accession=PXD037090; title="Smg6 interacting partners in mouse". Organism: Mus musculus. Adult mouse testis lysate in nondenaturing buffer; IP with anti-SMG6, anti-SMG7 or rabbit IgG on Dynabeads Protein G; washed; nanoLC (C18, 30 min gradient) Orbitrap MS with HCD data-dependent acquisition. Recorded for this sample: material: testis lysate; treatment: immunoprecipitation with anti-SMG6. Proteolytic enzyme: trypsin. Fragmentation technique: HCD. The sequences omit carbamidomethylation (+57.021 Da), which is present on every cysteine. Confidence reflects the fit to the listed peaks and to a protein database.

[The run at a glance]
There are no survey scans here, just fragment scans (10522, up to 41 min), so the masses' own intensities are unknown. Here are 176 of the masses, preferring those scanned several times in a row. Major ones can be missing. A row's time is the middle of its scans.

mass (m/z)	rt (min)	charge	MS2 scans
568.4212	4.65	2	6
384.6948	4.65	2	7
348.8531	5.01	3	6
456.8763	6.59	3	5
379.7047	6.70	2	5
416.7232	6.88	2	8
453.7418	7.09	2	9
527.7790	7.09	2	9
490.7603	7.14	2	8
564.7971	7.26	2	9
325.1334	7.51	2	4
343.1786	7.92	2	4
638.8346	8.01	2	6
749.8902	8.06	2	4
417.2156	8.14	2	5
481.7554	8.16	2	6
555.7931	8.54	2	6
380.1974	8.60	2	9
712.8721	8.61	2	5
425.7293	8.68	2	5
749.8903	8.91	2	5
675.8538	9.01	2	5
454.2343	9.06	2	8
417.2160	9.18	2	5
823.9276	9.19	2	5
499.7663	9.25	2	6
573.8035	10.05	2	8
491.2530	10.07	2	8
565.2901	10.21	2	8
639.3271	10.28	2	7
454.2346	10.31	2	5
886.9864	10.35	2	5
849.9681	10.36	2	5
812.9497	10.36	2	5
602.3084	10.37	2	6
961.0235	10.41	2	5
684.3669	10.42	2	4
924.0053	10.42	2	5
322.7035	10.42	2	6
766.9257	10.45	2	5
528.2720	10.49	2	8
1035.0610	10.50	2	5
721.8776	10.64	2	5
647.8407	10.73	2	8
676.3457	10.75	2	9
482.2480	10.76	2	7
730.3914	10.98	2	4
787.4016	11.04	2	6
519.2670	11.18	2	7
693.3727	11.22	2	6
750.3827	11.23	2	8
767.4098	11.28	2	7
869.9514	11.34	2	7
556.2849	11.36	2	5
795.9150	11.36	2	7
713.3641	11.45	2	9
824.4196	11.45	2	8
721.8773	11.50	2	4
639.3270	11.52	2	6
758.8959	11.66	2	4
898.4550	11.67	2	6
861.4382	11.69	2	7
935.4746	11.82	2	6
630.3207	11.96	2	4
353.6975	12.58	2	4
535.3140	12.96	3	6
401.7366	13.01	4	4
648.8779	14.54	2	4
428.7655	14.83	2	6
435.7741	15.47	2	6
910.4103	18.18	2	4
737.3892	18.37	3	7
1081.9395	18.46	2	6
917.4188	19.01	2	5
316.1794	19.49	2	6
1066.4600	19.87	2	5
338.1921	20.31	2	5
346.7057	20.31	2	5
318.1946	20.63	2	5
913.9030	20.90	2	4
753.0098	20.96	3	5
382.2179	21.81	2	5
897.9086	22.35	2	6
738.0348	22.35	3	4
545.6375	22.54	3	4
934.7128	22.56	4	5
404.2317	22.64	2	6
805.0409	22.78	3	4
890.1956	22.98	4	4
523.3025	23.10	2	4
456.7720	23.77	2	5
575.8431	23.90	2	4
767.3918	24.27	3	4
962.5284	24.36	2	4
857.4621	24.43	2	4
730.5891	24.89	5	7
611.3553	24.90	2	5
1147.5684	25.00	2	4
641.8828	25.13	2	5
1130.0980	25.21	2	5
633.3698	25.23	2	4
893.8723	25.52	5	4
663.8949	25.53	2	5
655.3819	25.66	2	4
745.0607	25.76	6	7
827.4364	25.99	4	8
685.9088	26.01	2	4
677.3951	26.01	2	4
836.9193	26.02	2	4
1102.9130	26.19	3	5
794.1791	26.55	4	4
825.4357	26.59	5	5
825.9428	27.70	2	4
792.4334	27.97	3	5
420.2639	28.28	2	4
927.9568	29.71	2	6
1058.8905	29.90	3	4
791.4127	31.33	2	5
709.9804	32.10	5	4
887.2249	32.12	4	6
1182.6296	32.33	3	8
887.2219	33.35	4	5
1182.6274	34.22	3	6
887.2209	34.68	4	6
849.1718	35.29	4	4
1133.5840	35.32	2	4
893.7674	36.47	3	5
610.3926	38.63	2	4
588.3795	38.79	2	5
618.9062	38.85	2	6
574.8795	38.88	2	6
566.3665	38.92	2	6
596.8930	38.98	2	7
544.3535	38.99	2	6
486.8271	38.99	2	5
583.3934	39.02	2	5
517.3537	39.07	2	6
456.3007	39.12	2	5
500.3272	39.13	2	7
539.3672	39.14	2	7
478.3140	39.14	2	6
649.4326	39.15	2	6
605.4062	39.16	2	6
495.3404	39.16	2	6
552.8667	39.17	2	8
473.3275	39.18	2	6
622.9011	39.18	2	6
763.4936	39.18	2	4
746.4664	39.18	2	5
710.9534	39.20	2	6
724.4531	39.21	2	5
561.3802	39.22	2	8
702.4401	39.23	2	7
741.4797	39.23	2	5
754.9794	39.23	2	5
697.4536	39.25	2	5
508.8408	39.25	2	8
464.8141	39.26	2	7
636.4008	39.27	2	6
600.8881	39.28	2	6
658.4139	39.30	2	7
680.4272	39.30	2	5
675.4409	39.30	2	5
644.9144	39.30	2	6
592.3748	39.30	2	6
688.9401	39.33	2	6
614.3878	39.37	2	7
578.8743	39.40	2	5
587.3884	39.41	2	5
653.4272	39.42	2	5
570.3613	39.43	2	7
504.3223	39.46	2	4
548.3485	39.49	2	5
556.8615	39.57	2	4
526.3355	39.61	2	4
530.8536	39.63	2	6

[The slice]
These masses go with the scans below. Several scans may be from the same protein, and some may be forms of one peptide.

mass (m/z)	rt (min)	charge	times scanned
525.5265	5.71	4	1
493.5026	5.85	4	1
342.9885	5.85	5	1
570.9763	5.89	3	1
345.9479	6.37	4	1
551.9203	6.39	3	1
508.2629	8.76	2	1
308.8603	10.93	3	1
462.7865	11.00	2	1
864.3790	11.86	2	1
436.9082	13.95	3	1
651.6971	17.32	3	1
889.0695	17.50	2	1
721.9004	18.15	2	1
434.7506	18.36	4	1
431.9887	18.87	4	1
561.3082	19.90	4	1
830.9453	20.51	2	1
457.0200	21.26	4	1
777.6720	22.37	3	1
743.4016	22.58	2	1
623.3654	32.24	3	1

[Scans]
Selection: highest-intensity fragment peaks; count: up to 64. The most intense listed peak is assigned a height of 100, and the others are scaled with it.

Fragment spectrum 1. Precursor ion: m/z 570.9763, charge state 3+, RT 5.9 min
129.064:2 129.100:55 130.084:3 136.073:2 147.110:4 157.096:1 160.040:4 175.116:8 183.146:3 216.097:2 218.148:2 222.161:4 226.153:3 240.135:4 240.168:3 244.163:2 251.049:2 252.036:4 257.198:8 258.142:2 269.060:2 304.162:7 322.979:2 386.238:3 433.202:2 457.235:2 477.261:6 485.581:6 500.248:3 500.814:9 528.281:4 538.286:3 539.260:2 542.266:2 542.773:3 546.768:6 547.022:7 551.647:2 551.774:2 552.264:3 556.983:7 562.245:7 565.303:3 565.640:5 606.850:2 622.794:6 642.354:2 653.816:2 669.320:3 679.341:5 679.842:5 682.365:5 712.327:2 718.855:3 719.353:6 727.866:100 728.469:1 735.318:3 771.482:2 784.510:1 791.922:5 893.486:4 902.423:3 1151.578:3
Fragment matches: 175.116 y1 +R, 304.162 y2 +E, 433.202 y3 +E, 562.245 y4 +E, 902.423 y7 +PKD, 622.794 y10^2+ +GER, 679.341 y11^2+ +L, 727.866 y12^2+ +P, 485.581 y12^3+, 791.922 y13^2+ +K, 528.281 y13^3+, 257.198 b2 +KK, 129.100 b2^2+, 718.855 y12-H2O^2+, 719.353 y12-NH3^2+, 240.168 b2-NH3, 565.303 precursor-NH3^3+, 565.640 precursor-NH3^3+ iso1, 679.842 y11^2+ iso1
Sequence: KKPLGERPKDEEER (confident)

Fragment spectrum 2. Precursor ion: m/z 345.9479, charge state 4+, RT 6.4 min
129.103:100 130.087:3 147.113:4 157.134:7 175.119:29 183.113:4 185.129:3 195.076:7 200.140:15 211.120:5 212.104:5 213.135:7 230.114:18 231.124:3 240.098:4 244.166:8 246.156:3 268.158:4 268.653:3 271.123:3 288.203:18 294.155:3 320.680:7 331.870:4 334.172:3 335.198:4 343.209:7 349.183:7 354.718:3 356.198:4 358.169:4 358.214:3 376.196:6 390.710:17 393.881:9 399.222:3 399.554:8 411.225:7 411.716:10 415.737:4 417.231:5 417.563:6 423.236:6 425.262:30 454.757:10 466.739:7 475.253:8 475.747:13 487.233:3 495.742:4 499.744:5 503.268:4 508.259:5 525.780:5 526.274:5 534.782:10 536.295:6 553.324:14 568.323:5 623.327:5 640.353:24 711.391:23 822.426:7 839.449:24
Fragment matches: 175.119 y1 +R, 288.203 y2 +I, 425.262 y3 +H, 213.135 y3^2+, 553.324 y4 +Q, 640.353 y5 +S, 320.680 y5^2+, 711.391 y6 +A, 356.198 y6^2+, 839.449 y7 +Q, 534.782 y9^2+ +TQ, 399.554 y10^3+ +K, 423.236 y11^3+ +A, 185.129 b2 +LA, 536.295 y4-NH3, 268.653 y4-NH3^2+, 623.327 y5-NH3, 822.426 y7-NH3, 411.225 y7-H2O^2+, 411.716 y7-NH3^2+, 475.253 y8-H2O^2+, 475.747 y8-NH3^2+, 525.780 y9-H2O^2+, 157.134 a2, 200.140 int AK, 212.104 int TQ-H2O, 230.114 int TQ
Sequence: LAKTQQASQHIR (confident)

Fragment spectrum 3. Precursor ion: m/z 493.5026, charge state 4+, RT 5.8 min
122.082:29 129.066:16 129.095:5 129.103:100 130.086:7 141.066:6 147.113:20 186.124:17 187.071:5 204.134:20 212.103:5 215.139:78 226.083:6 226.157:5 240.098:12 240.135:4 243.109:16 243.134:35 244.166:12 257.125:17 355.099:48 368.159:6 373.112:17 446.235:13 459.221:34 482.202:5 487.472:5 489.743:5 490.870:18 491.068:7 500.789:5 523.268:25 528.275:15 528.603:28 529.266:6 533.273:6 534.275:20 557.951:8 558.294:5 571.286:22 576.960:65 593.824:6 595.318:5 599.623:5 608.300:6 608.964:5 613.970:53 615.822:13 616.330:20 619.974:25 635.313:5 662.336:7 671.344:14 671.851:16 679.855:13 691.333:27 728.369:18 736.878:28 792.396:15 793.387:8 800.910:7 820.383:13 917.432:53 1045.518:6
Fragment matches: 147.113 y1 +K, 204.134 y2 +G, 446.235 y4 +NQ, 533.273 y5 +S, 691.333 y7 +GT, 820.383 y8 +E, 917.432 y9 +P, 459.221 y9^2+, 1045.518 y10 +K, 523.268 y10^2+, 615.822 y12^2+ +GK, 679.855 y13^2+ +Q, 736.878 y14^2+ +N, 800.910 y15^2+ +Q, 534.275 y15^3+, 557.951 y16^3+ +A, 576.960 y17^3+ +G, 619.974 y18^3+ +E, 243.134 b2 +IE, 608.964 b18^3+, 129.103 y1-H2O, 130.086 y1-NH3, 186.124 y2-H2O, 671.344 y13-NH3^2+, 728.369 y14-NH3^2+, 792.396 y15-NH3^2+, 215.139 a2, 129.066 int GA, 187.071 int EG, 226.157 int KP, 243.109 int QN, 257.125 int GAQ, 671.851 y13-NH3^2+ iso1
Sequence: IEGAQNQGKKPEGTSNQGK (confident)

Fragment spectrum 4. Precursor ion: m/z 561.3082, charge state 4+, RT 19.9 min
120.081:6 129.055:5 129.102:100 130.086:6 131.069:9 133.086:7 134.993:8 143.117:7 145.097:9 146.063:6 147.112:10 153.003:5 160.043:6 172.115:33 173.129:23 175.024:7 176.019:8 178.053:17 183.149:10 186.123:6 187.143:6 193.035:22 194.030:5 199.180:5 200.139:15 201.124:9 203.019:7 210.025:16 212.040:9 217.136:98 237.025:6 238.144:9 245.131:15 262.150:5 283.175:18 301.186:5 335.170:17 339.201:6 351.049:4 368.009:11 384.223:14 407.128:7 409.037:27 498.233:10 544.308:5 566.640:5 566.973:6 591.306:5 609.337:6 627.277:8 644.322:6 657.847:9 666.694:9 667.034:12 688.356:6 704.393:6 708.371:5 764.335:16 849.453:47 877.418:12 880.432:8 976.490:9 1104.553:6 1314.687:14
Fragment matches: 147.112 y1 +K, 335.170 y3 +GM, 498.233 y4 +Y, 627.277 y5 +E, 764.335 y6 +H, 877.418 y7 +L, 976.490 y8 +V, 1104.553 y9 +Q, 1314.687 y11 +PI, 657.847 y11^2+, 708.371 y12^2+ +T, 849.453 y15^2+ +PGK, 566.640 y15^3+, 609.337 y16^3+ +K, 666.694 y18^3+ +TA, 704.393 y19^3+ +I, 245.131 b2 +MI, 129.102 y1-H2O, 130.086 y1-NH3, 131.069 y2-NH3^2+, 217.136 a2, 283.175 int KPG, 301.186 int TAK, 339.201 int PIQ, 384.223 int PGKT, 566.973 y15^3+ iso1, 667.034 y18^3+ iso1
Sequence: MITAKPGKTPIQVLHEYGMK (confident)

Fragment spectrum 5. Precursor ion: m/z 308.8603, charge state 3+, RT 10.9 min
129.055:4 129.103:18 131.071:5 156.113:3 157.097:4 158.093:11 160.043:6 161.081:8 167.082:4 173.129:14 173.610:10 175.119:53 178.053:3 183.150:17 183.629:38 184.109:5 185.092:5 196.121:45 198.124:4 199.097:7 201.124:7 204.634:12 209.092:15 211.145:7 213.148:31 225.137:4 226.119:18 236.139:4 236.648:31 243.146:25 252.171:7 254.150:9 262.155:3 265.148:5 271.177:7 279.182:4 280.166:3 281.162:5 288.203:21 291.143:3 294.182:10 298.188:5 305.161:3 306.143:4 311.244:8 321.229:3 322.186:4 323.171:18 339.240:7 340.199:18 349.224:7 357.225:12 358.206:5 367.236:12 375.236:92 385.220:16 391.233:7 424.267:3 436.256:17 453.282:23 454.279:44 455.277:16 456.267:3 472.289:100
Fragment matches: 175.119 y1 +R, 288.203 y2 +L, 375.236 y3 +S, 472.289 y4 +P, 236.648 y4^2+, 243.146 b2 +NK, 340.199 b3 +P, 453.282 b4 +I, 158.093 y1-NH3, 271.177 y2-NH3, 357.225 y3-H2O, 358.206 y3-NH3, 454.279 y4-H2O, 225.137 b2-H2O, 226.119 b2-NH3, 322.186 b3-H2O, 323.171 b3-NH3, 436.256 b4-NH3, 157.097 int PS-CO, 167.082 int PS-H2O, 173.129 int SL-CO, 183.150 int PI-CO, 185.092 int PS, 201.124 int SL, 211.145 int PI, 339.240 int KPI
Sequence: NKPIPSLR (confident)

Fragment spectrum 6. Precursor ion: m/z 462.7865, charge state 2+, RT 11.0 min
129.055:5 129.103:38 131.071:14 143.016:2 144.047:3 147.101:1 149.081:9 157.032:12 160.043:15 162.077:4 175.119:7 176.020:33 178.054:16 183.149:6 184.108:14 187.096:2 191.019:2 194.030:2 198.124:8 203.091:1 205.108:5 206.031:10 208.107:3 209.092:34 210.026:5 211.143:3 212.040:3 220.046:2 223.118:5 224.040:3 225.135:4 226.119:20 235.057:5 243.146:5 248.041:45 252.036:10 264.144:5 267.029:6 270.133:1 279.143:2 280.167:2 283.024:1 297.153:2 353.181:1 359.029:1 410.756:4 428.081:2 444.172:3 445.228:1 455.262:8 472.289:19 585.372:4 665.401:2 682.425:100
The same neutral mass as scan 5, in a different charge state and at about the same time. Recurring here: that scan's b2, y1 and y4.
Fragment matches: 175.119 y1 +R, 472.289 y4 +PSL, 585.372 y5 +I, 682.425 y6 +P, 243.146 b2 +NK, 455.262 y4-NH3, 665.401 y6-NH3, 225.135 b2-H2O, 226.119 b2-NH3
Sequence: NKPIPSLR (confident)

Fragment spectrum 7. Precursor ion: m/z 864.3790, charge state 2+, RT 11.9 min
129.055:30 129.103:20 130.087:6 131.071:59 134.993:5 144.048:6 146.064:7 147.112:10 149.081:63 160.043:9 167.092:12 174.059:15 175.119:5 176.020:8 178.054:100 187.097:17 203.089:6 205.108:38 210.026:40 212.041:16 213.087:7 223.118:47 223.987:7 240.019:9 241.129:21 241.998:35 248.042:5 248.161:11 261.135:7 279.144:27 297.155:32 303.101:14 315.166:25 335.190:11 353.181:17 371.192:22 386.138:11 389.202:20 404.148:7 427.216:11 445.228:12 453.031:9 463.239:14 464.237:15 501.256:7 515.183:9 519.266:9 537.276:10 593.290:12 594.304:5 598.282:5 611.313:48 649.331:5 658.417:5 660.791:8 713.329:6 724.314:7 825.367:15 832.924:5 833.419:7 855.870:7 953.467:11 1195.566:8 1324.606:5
Fragment matches: 147.112 y1 +K, 248.161 y2 +T, 335.190 y3 +S, 464.237 y4 +E, 724.314 y6 +ME, 825.367 y7 +T, 953.467 y8 +K, 1195.566 y10 +NQ, 598.282 y10^2+, 1324.606 y11 +E, 713.329 y12^2+ +T, 174.059 b1 +(+42.01)-M, 303.101 b2 +E, 404.148 b3 +T, 129.103 y1-H2O, 130.087 y1-NH3, 386.138 b3-H2O, 515.183 b4-H2O, 146.064 a1, 855.870 precursor-NH3^2+
Sequence: (+42.01)-METENQKTMEESTK (confident)

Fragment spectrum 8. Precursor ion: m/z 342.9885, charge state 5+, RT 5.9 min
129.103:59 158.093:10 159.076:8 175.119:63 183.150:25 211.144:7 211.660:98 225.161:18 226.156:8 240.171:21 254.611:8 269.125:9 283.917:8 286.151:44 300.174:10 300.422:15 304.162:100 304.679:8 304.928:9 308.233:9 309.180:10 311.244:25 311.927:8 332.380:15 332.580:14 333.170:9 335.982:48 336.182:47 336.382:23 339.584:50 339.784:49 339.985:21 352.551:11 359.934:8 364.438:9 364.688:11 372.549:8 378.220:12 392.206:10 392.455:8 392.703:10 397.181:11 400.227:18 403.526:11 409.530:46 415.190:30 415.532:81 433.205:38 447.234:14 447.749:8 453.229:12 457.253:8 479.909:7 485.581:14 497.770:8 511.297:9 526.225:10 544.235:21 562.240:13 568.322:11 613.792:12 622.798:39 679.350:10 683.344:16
Same neutral mass as scan 1, in a different charge state and at about the same time. Shared peaks include scan 1's b2^2+, y1, y2, y3, y10^2+ and y12^3+.
Fragment matches: 175.119 y1 +R, 304.162 y2 +E, 433.205 y3 +E, 269.125 y6^3+ +KDE, 622.798 y10^2+, 415.532 y10^3+, 453.229 y11^3+ +L, 485.581 y12^3+ +P, 129.103 b2^2+ +KK, 158.093 y1-NH3, 286.151 y2-H2O, 415.190 y3-H2O, 544.235 y4-H2O, 613.792 y10-H2O^2+, 240.171 b2-NH3, 339.584 precursor-NH3^5+, 183.150 int PL-CO, 211.144 int PL, 226.156 int KP, 511.297 int ERPK, 339.784 precursor-NH3^5+ iso1, 339.985 precursor-NH3^5+ iso2
Sequence: KKPLGERPKDEEER (confident)

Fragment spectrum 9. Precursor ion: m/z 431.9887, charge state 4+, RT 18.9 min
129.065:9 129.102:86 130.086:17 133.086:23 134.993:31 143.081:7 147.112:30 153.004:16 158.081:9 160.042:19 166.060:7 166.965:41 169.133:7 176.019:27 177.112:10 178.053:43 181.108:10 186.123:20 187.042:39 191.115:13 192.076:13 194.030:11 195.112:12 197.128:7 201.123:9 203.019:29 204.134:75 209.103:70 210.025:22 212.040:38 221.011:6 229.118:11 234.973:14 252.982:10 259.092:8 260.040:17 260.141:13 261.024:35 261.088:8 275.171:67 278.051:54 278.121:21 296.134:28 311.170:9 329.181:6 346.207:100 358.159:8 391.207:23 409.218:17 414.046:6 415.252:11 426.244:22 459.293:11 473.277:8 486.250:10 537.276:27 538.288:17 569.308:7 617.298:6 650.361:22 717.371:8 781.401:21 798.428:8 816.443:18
Fragment matches: 147.112 y1 +K, 204.134 y2 +G, 275.171 y3 +A, 346.207 y4 +A, 459.293 y5 +I, 717.371 y7 +EE, 816.443 y8 +V, 538.288 y10^2+ +MK, 209.103 b2 +AH, 296.134 b3 +S, 409.218 b4 +I, 537.276 b5 +Q, 650.361 b6 +I, 781.401 b7 +M, 391.207 b7^2+, 569.308 b10^2+ +KVE, 129.102 y1-H2O, 130.086 y1-NH3, 186.123 y2-H2O, 329.181 y4-NH3, 798.428 y8-H2O, 278.121 b3-H2O, 181.108 a2, 129.065 int AG, 143.081 int AA, 201.123 int SI, 229.118 int VE, 259.092 int EE, 260.141 int MK, 358.159 int VEE
Sequence: AHSIQIMKVEEIAAGK (confident)

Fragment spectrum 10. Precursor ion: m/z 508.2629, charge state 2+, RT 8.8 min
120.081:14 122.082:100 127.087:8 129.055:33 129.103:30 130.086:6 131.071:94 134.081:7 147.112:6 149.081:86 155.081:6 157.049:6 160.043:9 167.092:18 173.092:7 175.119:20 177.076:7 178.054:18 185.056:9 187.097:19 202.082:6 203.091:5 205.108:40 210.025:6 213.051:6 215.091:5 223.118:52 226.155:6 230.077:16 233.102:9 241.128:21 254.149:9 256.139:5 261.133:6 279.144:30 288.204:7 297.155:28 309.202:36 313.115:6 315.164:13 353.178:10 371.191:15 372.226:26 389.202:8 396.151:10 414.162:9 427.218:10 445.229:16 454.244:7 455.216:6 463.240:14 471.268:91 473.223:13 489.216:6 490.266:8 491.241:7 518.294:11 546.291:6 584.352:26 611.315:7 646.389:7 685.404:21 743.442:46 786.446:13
Fragment matches: 175.119 y1 +R, 471.268 y4 +PAQ, 584.352 y5 +L, 685.404 y6 +T, 786.446 y7 +T, 230.077 b2 +DN, 454.244 y4-NH3, 213.051 b2-NH3, 313.115 b3-H2O, 414.162 b4-H2O, 202.082 a2
Sequence: DNTTLPAQR (confident)

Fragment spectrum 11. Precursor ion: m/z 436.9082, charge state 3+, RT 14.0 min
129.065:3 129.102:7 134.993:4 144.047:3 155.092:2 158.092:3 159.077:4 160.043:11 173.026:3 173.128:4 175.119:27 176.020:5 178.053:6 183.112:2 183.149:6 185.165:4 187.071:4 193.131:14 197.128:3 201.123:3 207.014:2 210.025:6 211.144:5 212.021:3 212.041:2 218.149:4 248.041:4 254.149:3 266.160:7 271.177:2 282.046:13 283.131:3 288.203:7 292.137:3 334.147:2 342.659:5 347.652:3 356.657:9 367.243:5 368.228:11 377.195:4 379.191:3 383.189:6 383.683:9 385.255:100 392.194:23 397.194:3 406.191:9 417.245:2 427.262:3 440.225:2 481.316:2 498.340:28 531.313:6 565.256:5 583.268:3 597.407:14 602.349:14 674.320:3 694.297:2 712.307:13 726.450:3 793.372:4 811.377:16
Fragment matches: 175.119 y1 +R, 288.203 y2 +L, 385.255 y3 +P, 193.131 y3^2+, 498.340 y4 +I, 597.407 y5 +V, 726.450 y6 +E, 266.160 b2 +HK, 583.268 b5 +MGE, 292.137 b5^2+, 712.307 b6 +E, 356.657 b6^2+, 811.377 b7 +V, 406.191 b7^2+, 158.092 y1-NH3, 271.177 y2-NH3, 367.243 y3-H2O, 368.228 y3-NH3, 481.316 y4-NH3, 379.191 b3-H2O, 565.256 b5-H2O, 283.131 b5-H2O^2+, 694.297 b6-H2O, 347.652 b6-H2O^2+, 793.372 b7-H2O, 159.077 int GE-CO, 183.149 int IP-CO, 187.071 int GE, 211.144 int IP
Sequence: HKMGEEVIPLR (confident)

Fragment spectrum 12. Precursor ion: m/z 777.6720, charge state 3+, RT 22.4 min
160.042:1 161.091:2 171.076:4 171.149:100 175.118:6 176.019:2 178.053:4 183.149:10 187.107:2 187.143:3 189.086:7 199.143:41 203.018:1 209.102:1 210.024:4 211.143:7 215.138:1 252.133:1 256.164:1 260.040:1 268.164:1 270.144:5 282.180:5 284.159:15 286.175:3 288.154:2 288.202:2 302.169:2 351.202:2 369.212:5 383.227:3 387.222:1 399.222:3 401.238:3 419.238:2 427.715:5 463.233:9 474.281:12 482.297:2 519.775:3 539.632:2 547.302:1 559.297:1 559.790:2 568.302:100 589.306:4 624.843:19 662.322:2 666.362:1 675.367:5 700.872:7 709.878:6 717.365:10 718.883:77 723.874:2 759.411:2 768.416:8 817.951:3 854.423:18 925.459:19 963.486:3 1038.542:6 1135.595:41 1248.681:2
Fragment matches: nothing assigned
Sequence: unidentified

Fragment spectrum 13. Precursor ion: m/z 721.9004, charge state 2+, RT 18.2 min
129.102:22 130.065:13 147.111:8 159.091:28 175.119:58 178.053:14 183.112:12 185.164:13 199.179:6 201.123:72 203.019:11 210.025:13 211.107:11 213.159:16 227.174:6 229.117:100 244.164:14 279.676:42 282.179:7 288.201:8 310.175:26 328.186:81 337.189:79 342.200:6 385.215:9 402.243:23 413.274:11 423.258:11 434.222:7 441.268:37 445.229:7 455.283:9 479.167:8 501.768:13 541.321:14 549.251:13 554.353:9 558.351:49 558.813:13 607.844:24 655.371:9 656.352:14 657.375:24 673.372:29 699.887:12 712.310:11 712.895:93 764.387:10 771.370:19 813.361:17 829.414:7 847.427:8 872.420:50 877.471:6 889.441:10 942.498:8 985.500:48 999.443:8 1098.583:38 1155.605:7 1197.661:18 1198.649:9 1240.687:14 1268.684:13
Fragment matches: 175.119 y1 +R, 288.201 y2 +L, 402.243 y3 +N, 558.351 y4 +R, 673.372 y5 +D, 889.441 y7 +TD, 445.229 y7^2+, 501.768 y8^2+ +L, 607.844 y10^2+ +VL, 657.375 y11^2+ +V, 229.117 b2 +EV, 328.186 b3 +V, 441.268 b4 +L, 554.353 b5 +L, 1155.605 b10, 1268.684 b11 +L, 385.215 y3-NH3, 541.321 y4-NH3, 655.371 y5-H2O, 656.352 y5-NH3, 771.370 y6-NH3, 872.420 y7-NH3, 985.500 y8-NH3, 1098.583 y9-NH3, 1197.661 y10-NH3, 211.107 b2-H2O, 310.175 b3-H2O, 423.258 b4-H2O, 201.123 a2, 413.274 a4, 1240.687 a11, 712.895 precursor-H2O^2+, 185.164 int VL-CO, 199.179 int LL-CO, 213.159 int VL, 227.174 int LL
Sequence: EVVLLTDDRNLR (confident)
Probably co-isolated: QYANDNGVDGEWTYDDATK/3 at m/z 721.30, with 147.111 y1, 434.222 y4, 549.251 y5, 712.310 y6, 813.361 y7, 999.443 y8

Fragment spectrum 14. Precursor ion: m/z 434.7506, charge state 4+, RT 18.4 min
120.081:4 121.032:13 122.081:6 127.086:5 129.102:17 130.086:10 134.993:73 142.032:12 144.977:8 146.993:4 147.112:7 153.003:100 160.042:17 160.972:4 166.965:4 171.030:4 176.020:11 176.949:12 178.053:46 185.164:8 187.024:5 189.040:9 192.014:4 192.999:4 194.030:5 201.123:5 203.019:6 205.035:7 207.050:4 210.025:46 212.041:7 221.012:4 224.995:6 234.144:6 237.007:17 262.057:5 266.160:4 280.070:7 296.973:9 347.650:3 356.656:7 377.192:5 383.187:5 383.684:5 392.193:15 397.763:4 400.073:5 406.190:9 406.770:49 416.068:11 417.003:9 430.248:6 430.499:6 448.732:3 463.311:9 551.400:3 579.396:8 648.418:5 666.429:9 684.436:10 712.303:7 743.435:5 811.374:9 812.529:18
Compared with scan 11, this peptide measures about 427.27 Da heavier. Shared peaks include that scan's b2, b6, b6^2+, b7 and b7^2+. Shifted by that mass, divided by the ion's charge: that scan's y3 to 812.529 (y7 here), y3^2+ to 406.770 (y7^2+ here).
Fragment matches: 147.112 y1 +K, 234.144 y2 +S, 812.529 y7, 406.770 y7^2+, 463.311 y8^2+ +I, 266.160 b2 +HK, 712.303 b6, 356.656 b6^2+, 811.374 b7 +V, 406.190 b7^2+, 129.102 y1-H2O, 130.086 y1-NH3, 397.763 y7-H2O^2+, 347.650 b6-H2O^2+, 430.248 precursor-H2O^4+, 430.499 precursor-NH3^4+, 579.396 int PLRVL, 666.429 int PLRVLS
Sequence: HKMGEEVIPLRVLSK (probable)

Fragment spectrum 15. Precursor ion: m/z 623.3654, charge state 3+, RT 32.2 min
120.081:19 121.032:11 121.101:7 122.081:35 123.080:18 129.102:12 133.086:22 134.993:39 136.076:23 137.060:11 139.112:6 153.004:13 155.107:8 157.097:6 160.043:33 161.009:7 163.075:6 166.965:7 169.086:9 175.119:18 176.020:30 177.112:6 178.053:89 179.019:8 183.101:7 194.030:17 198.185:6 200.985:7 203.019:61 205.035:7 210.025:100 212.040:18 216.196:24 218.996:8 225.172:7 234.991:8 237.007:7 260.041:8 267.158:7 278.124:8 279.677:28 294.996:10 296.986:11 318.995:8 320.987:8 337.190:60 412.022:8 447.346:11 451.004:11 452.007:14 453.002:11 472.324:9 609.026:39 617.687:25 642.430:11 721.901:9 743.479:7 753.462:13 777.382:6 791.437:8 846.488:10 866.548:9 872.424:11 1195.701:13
Against scan 13, the neutral mass is about 425.29 Da heavier. The peaks in common include scan 13's y1. Shifted by that mass: scan 13's b3 to 753.462 (b6 here), b4 to 866.548 (b7 here).
Fragment matches: 175.119 y1 +R, 279.677 y4^2+ +RNL, 337.190 y5^2+ +D, 721.901 y12^2+, 157.097 b1 +(+43.01)-L, 753.462 b6, 866.548 b7 +L, 1195.701 b10 +LTD, 872.424 y7-NH3, 791.437 y13-NH3^2+, 129.102 a1, 617.687 precursor-NH3^3+
Sequence: (+43.01)-LLREVVLLTDDRNLR (likely)

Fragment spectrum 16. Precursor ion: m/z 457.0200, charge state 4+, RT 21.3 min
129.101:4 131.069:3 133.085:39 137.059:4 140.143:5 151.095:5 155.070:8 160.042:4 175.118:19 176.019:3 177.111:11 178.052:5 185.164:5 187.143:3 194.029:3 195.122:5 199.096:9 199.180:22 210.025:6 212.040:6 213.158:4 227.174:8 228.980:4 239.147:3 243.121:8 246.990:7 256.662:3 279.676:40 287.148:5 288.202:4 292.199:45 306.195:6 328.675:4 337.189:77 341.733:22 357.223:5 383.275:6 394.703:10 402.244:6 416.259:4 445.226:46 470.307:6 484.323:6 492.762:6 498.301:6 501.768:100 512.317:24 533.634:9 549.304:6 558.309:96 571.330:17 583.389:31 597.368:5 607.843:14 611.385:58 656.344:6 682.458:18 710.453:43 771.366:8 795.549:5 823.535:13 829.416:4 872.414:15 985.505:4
Relative to scan 13, the neutral mass is about 382.26 Da heavier. The peaks in common include scan 13's y1, y2, y3, y7^2+, y8^2+ and y10^2+. Shifted by that mass: scan 13's b2 to 611.385 (b5 here), b3 to 710.453 (b6 here), b4 to 823.535 (b7 here).
Fragment matches: 175.118 y1 +R, 288.202 y2 +L, 402.244 y3 +N, 279.676 y4^2+ +R, 337.189 y5^2+ +D, 394.703 y6^2+ +D, 445.226 y7^2+ +T, 501.768 y8^2+ +L, 558.309 y9^2+ +L, 607.843 y10^2+ +V, 533.634 y13^3+ +REV, 571.330 y14^3+ +L, 227.174 b2 +LL, 383.275 b3 +R, 512.317 b4 +E, 256.662 b4^2+, 611.385 b5 +V, 306.195 b5^2+, 710.453 b6 +V, 823.535 b7 +L, 656.344 y5-NH3, 328.675 y5-NH3^2+, 771.366 y6-NH3, 872.414 y7-NH3, 985.505 y8-NH3, 492.762 y8-H2O^2+, 549.304 y9-H2O^2+, 199.180 a2, 484.323 a4, 583.389 a5, 682.458 a6, 185.164 int VL-CO, 213.158 int VL, 498.301 int LREV
Sequence: LLREVVLLTDDRNLR (confident)

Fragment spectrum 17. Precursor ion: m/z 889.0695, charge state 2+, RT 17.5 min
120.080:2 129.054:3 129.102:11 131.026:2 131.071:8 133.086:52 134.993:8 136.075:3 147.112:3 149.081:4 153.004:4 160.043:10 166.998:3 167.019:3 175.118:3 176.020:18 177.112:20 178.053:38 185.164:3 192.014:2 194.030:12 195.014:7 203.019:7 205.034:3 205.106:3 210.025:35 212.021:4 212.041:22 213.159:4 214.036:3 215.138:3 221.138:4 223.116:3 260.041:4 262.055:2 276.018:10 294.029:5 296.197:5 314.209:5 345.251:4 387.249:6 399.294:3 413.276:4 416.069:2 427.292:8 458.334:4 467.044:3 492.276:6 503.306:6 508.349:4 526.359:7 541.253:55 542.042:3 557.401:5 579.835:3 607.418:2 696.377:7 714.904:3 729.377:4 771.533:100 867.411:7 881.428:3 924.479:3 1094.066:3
Fragment matches: nothing assigned
Sequence: no confident match

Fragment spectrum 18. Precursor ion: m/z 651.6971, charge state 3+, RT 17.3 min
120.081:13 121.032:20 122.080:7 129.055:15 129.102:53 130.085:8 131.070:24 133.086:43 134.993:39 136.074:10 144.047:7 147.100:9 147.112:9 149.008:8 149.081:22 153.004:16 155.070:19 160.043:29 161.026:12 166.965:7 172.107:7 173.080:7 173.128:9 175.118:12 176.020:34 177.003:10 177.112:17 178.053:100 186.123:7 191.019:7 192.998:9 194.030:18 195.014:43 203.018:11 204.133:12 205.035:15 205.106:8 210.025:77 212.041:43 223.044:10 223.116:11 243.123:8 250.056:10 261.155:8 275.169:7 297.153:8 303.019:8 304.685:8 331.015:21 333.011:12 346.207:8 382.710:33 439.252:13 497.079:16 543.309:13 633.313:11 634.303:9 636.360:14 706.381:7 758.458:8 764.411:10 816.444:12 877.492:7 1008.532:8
Fragment matches: 147.112 y1 +K, 204.133 y2 +G, 275.169 y3 +A, 346.207 y4 +A, 816.444 y8, 636.360 b6, 764.411 b7 +Q, 382.710 b7^2+, 877.492 b8 +I, 439.252 b8^2+, 1008.532 b9 +M, 129.102 y1-H2O, 130.085 y1-NH3, 186.123 y2-H2O
Sequence: ARAHSIQIMKVEEIAAGK selected as M+1 (probable)

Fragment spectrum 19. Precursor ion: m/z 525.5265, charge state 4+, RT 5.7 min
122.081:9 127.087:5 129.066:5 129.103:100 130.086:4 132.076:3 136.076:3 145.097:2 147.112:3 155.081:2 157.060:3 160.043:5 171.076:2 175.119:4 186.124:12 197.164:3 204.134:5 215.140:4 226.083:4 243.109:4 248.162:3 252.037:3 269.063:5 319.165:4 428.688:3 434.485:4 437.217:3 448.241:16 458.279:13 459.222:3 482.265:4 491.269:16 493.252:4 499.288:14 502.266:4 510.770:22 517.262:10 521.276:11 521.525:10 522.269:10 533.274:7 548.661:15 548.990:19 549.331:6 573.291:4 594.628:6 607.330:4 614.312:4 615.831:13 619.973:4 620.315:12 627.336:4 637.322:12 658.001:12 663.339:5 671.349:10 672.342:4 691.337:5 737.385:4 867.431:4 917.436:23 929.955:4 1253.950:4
Against scan 3, this peptide measures about 128.10 Da heavier. The peaks in common include that scan's y1, y2, y5, y7, y9, y9^2+, y12^2+ and y18^3+.
Fragment matches: 147.112 y1 +K, 204.134 y2 +G, 533.274 y5 +SNQ, 691.337 y7 +GT, 917.436 y9 +PE, 459.222 y9^2+, 615.831 y12^2+ +GKK, 619.973 y18^3+, 499.288 b5, 627.336 b6 +Q, 129.103 y1-H2O, 130.086 y1-NH3, 186.124 y2-H2O, 671.349 y13-NH3^2+, 482.265 b5-NH3, 521.276 precursor-NH3^4+, 521.525 precursor-NH3^4+ iso1
Sequence: KIEGAQNQGKKPEGTSNQGK (probable)

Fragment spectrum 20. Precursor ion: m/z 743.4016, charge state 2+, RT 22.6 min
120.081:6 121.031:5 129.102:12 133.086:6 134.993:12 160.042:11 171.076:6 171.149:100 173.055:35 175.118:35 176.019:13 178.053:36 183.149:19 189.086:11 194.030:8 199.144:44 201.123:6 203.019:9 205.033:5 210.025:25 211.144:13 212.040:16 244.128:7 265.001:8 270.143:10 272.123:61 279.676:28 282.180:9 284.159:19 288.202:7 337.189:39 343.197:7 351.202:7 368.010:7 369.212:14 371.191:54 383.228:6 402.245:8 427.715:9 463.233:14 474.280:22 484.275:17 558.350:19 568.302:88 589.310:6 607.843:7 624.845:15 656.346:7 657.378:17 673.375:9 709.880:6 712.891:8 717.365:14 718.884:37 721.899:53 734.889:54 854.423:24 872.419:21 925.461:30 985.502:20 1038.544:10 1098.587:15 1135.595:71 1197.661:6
Against scan 13, this peptide measures about 43.00 Da heavier. The peaks in common include scan 13's y1, y2, y3, y4, y5, y10^2+ and y11^2+. Shifted by that mass: scan 13's b2 to 272.123, b3 to 371.191, b4 to 484.275.
Fragment matches: 175.118 y1 +R, 288.202 y2 +L, 402.245 y3 +N, 558.350 y4 +R, 673.375 y5 +D, 607.843 y10^2+, 657.378 y11^2+ +V, 173.055 b1 +(+43.01)-E, 272.123 b2 +V, 371.191 b3 +V, 484.275 b4 +L, 656.346 b11^2+, 872.419 y7-NH3, 985.502 y8-NH3, 1098.587 y9-NH3, 1197.661 y10-NH3, 244.128 a2, 343.197 a3, 734.889 precursor-NH3^2+
Sequence: (+43.01)-EVVLLTDDRNLR (probable)

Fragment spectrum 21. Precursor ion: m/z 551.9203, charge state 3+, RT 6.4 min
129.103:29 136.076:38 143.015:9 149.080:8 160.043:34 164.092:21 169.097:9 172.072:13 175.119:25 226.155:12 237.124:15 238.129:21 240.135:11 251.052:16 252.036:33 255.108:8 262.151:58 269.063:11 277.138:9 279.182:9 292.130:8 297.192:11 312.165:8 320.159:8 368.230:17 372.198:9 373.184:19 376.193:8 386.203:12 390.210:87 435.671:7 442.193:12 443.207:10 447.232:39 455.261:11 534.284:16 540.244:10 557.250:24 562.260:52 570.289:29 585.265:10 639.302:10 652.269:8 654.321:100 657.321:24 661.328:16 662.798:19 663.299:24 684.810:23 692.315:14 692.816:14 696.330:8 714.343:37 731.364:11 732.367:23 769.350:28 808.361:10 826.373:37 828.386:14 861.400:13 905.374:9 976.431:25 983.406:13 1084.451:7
Fragment matches: 175.119 y1 +R, 262.151 y2 +S, 390.210 y3 +Q, 277.138 y4^2+ +Y, 654.321 y5 +T, 769.350 y6 +D, 826.373 y7 +G, 226.155 b2 +KP, 297.192 b3 +A, 368.230 b4 +A, 455.261 b5 +S, 570.289 b6 +D, 657.321 b7 +S, 714.343 b8 +G, 828.386 b9 +N, 443.207 b10^2+ +G, 372.198 y3-H2O, 373.184 y3-NH3, 808.361 y7-H2O, 279.182 b3-H2O, 320.159 b7-H2O^2+, 696.330 b8-H2O, 983.406 b11-NH3, 169.097 int PA, 172.072 int GN, 240.135 int PAA, 292.130 int YQ, 442.193 int PAASD, 136.076 imm Y
Sequence: KPAASDSGNGDTYQSR (confident)

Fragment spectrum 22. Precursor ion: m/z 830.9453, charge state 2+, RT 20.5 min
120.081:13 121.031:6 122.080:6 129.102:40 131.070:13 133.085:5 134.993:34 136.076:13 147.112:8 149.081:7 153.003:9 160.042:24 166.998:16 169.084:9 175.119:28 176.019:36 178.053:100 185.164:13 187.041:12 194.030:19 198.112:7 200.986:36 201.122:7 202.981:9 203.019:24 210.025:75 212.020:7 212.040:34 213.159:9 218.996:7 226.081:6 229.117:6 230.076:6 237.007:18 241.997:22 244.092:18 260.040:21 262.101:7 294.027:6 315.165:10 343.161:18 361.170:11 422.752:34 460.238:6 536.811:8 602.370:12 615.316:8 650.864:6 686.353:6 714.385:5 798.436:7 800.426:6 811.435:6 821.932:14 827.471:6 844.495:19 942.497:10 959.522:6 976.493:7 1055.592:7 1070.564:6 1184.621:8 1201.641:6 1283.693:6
Fragment matches: 175.119 y1 +R, 602.370 y5, 844.495 y7 +LE, 422.752 y7^2+, 959.522 y8 +D, 536.811 y9^2+ +L, 1201.641 y10 +E, 650.864 y11^2+ +V, 262.101 b3 +SSS, 361.170 b4 +V, 460.238 b5 +V, 714.385 y6-NH3, 827.471 y7-NH3, 942.497 y8-NH3, 1184.621 y10-NH3, 1283.693 y11-NH3, 244.092 b3-H2O, 343.161 b4-H2O, 821.932 precursor-H2O^2+
Sequence: SSSVVELDLEGTRIR (confident)

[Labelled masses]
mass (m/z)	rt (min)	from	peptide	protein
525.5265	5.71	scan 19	KIEGAQNQGKKPEGTSNQGK	Rrbp1
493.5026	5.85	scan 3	IEGAQNQGKKPEGTSNQGK	Rrbp1
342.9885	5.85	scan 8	KKPLGERPKDEEER	Larp7
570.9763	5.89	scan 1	KKPLGERPKDEEER	Larp7
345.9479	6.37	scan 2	LAKTQQASQHIR	Larp7
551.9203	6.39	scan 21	KPAASDSGNGDTYQSR	Ddx4
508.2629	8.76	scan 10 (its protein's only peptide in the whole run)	DNTTLPAQR	Cby2 (rests on one peptide)
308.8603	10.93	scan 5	NKPIPSLR	Larp7
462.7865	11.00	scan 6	NKPIPSLR	Larp7
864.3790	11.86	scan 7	(+42.01)-METENQKTMEESTK	Larp7
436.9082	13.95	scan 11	HKMGEEVIPLR	Larp7
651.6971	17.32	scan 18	ARAHSIQIMKVEEIAAGK selected as M+1	Rpl18a
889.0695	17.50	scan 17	unlabelled	-
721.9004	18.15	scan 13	EVVLLTDDRNLR	Smg6
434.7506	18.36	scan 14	HKMGEEVIPLRVLSK	Larp7
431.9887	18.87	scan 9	AHSIQIMKVEEIAAGK	Rpl18a
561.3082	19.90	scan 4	MITAKPGKTPIQVLHEYGMK	Prkra
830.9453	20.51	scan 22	SSSVVELDLEGTRIR	Larp7
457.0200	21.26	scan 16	LLREVVLLTDDRNLR	Smg6
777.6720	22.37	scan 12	unlabelled	-
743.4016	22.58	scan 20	(+43.01)-EVVLLTDDRNLR	Smg6
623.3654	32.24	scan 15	(+43.01)-LLREVVLLTDDRNLR (uncertain)	Smg6, if the peptide is right

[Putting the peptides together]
- Scans 1, 2, 5, 6, 7, 8, 11, 14 and 22: 7 peptides of La-related protein 7 (Larp7, Q05CL8). These scans cover residues 1-14, 90-104, 106-119, 200-207, 363-377 and 554-565 of its 570 residues.
- Scans 3 and 19: 2 peptides of Ribosome-binding protein 1 (Rrbp1, Q99PL5). These scans cover residues 431-450 of its 1605 residues.
- Scans 9 and 18: 2 peptides of Large ribosomal subunit protein eL20 (Rpl18a, P62717). These scans cover residues 119-136 of its 176 residues.
- Scans 13, 16 and 20: 2 peptides of Telomerase-binding protein EST1A (Smg6, P61406). These scans cover residues 1381-1395 of its 1418 residues. Scan 15 may belong here too.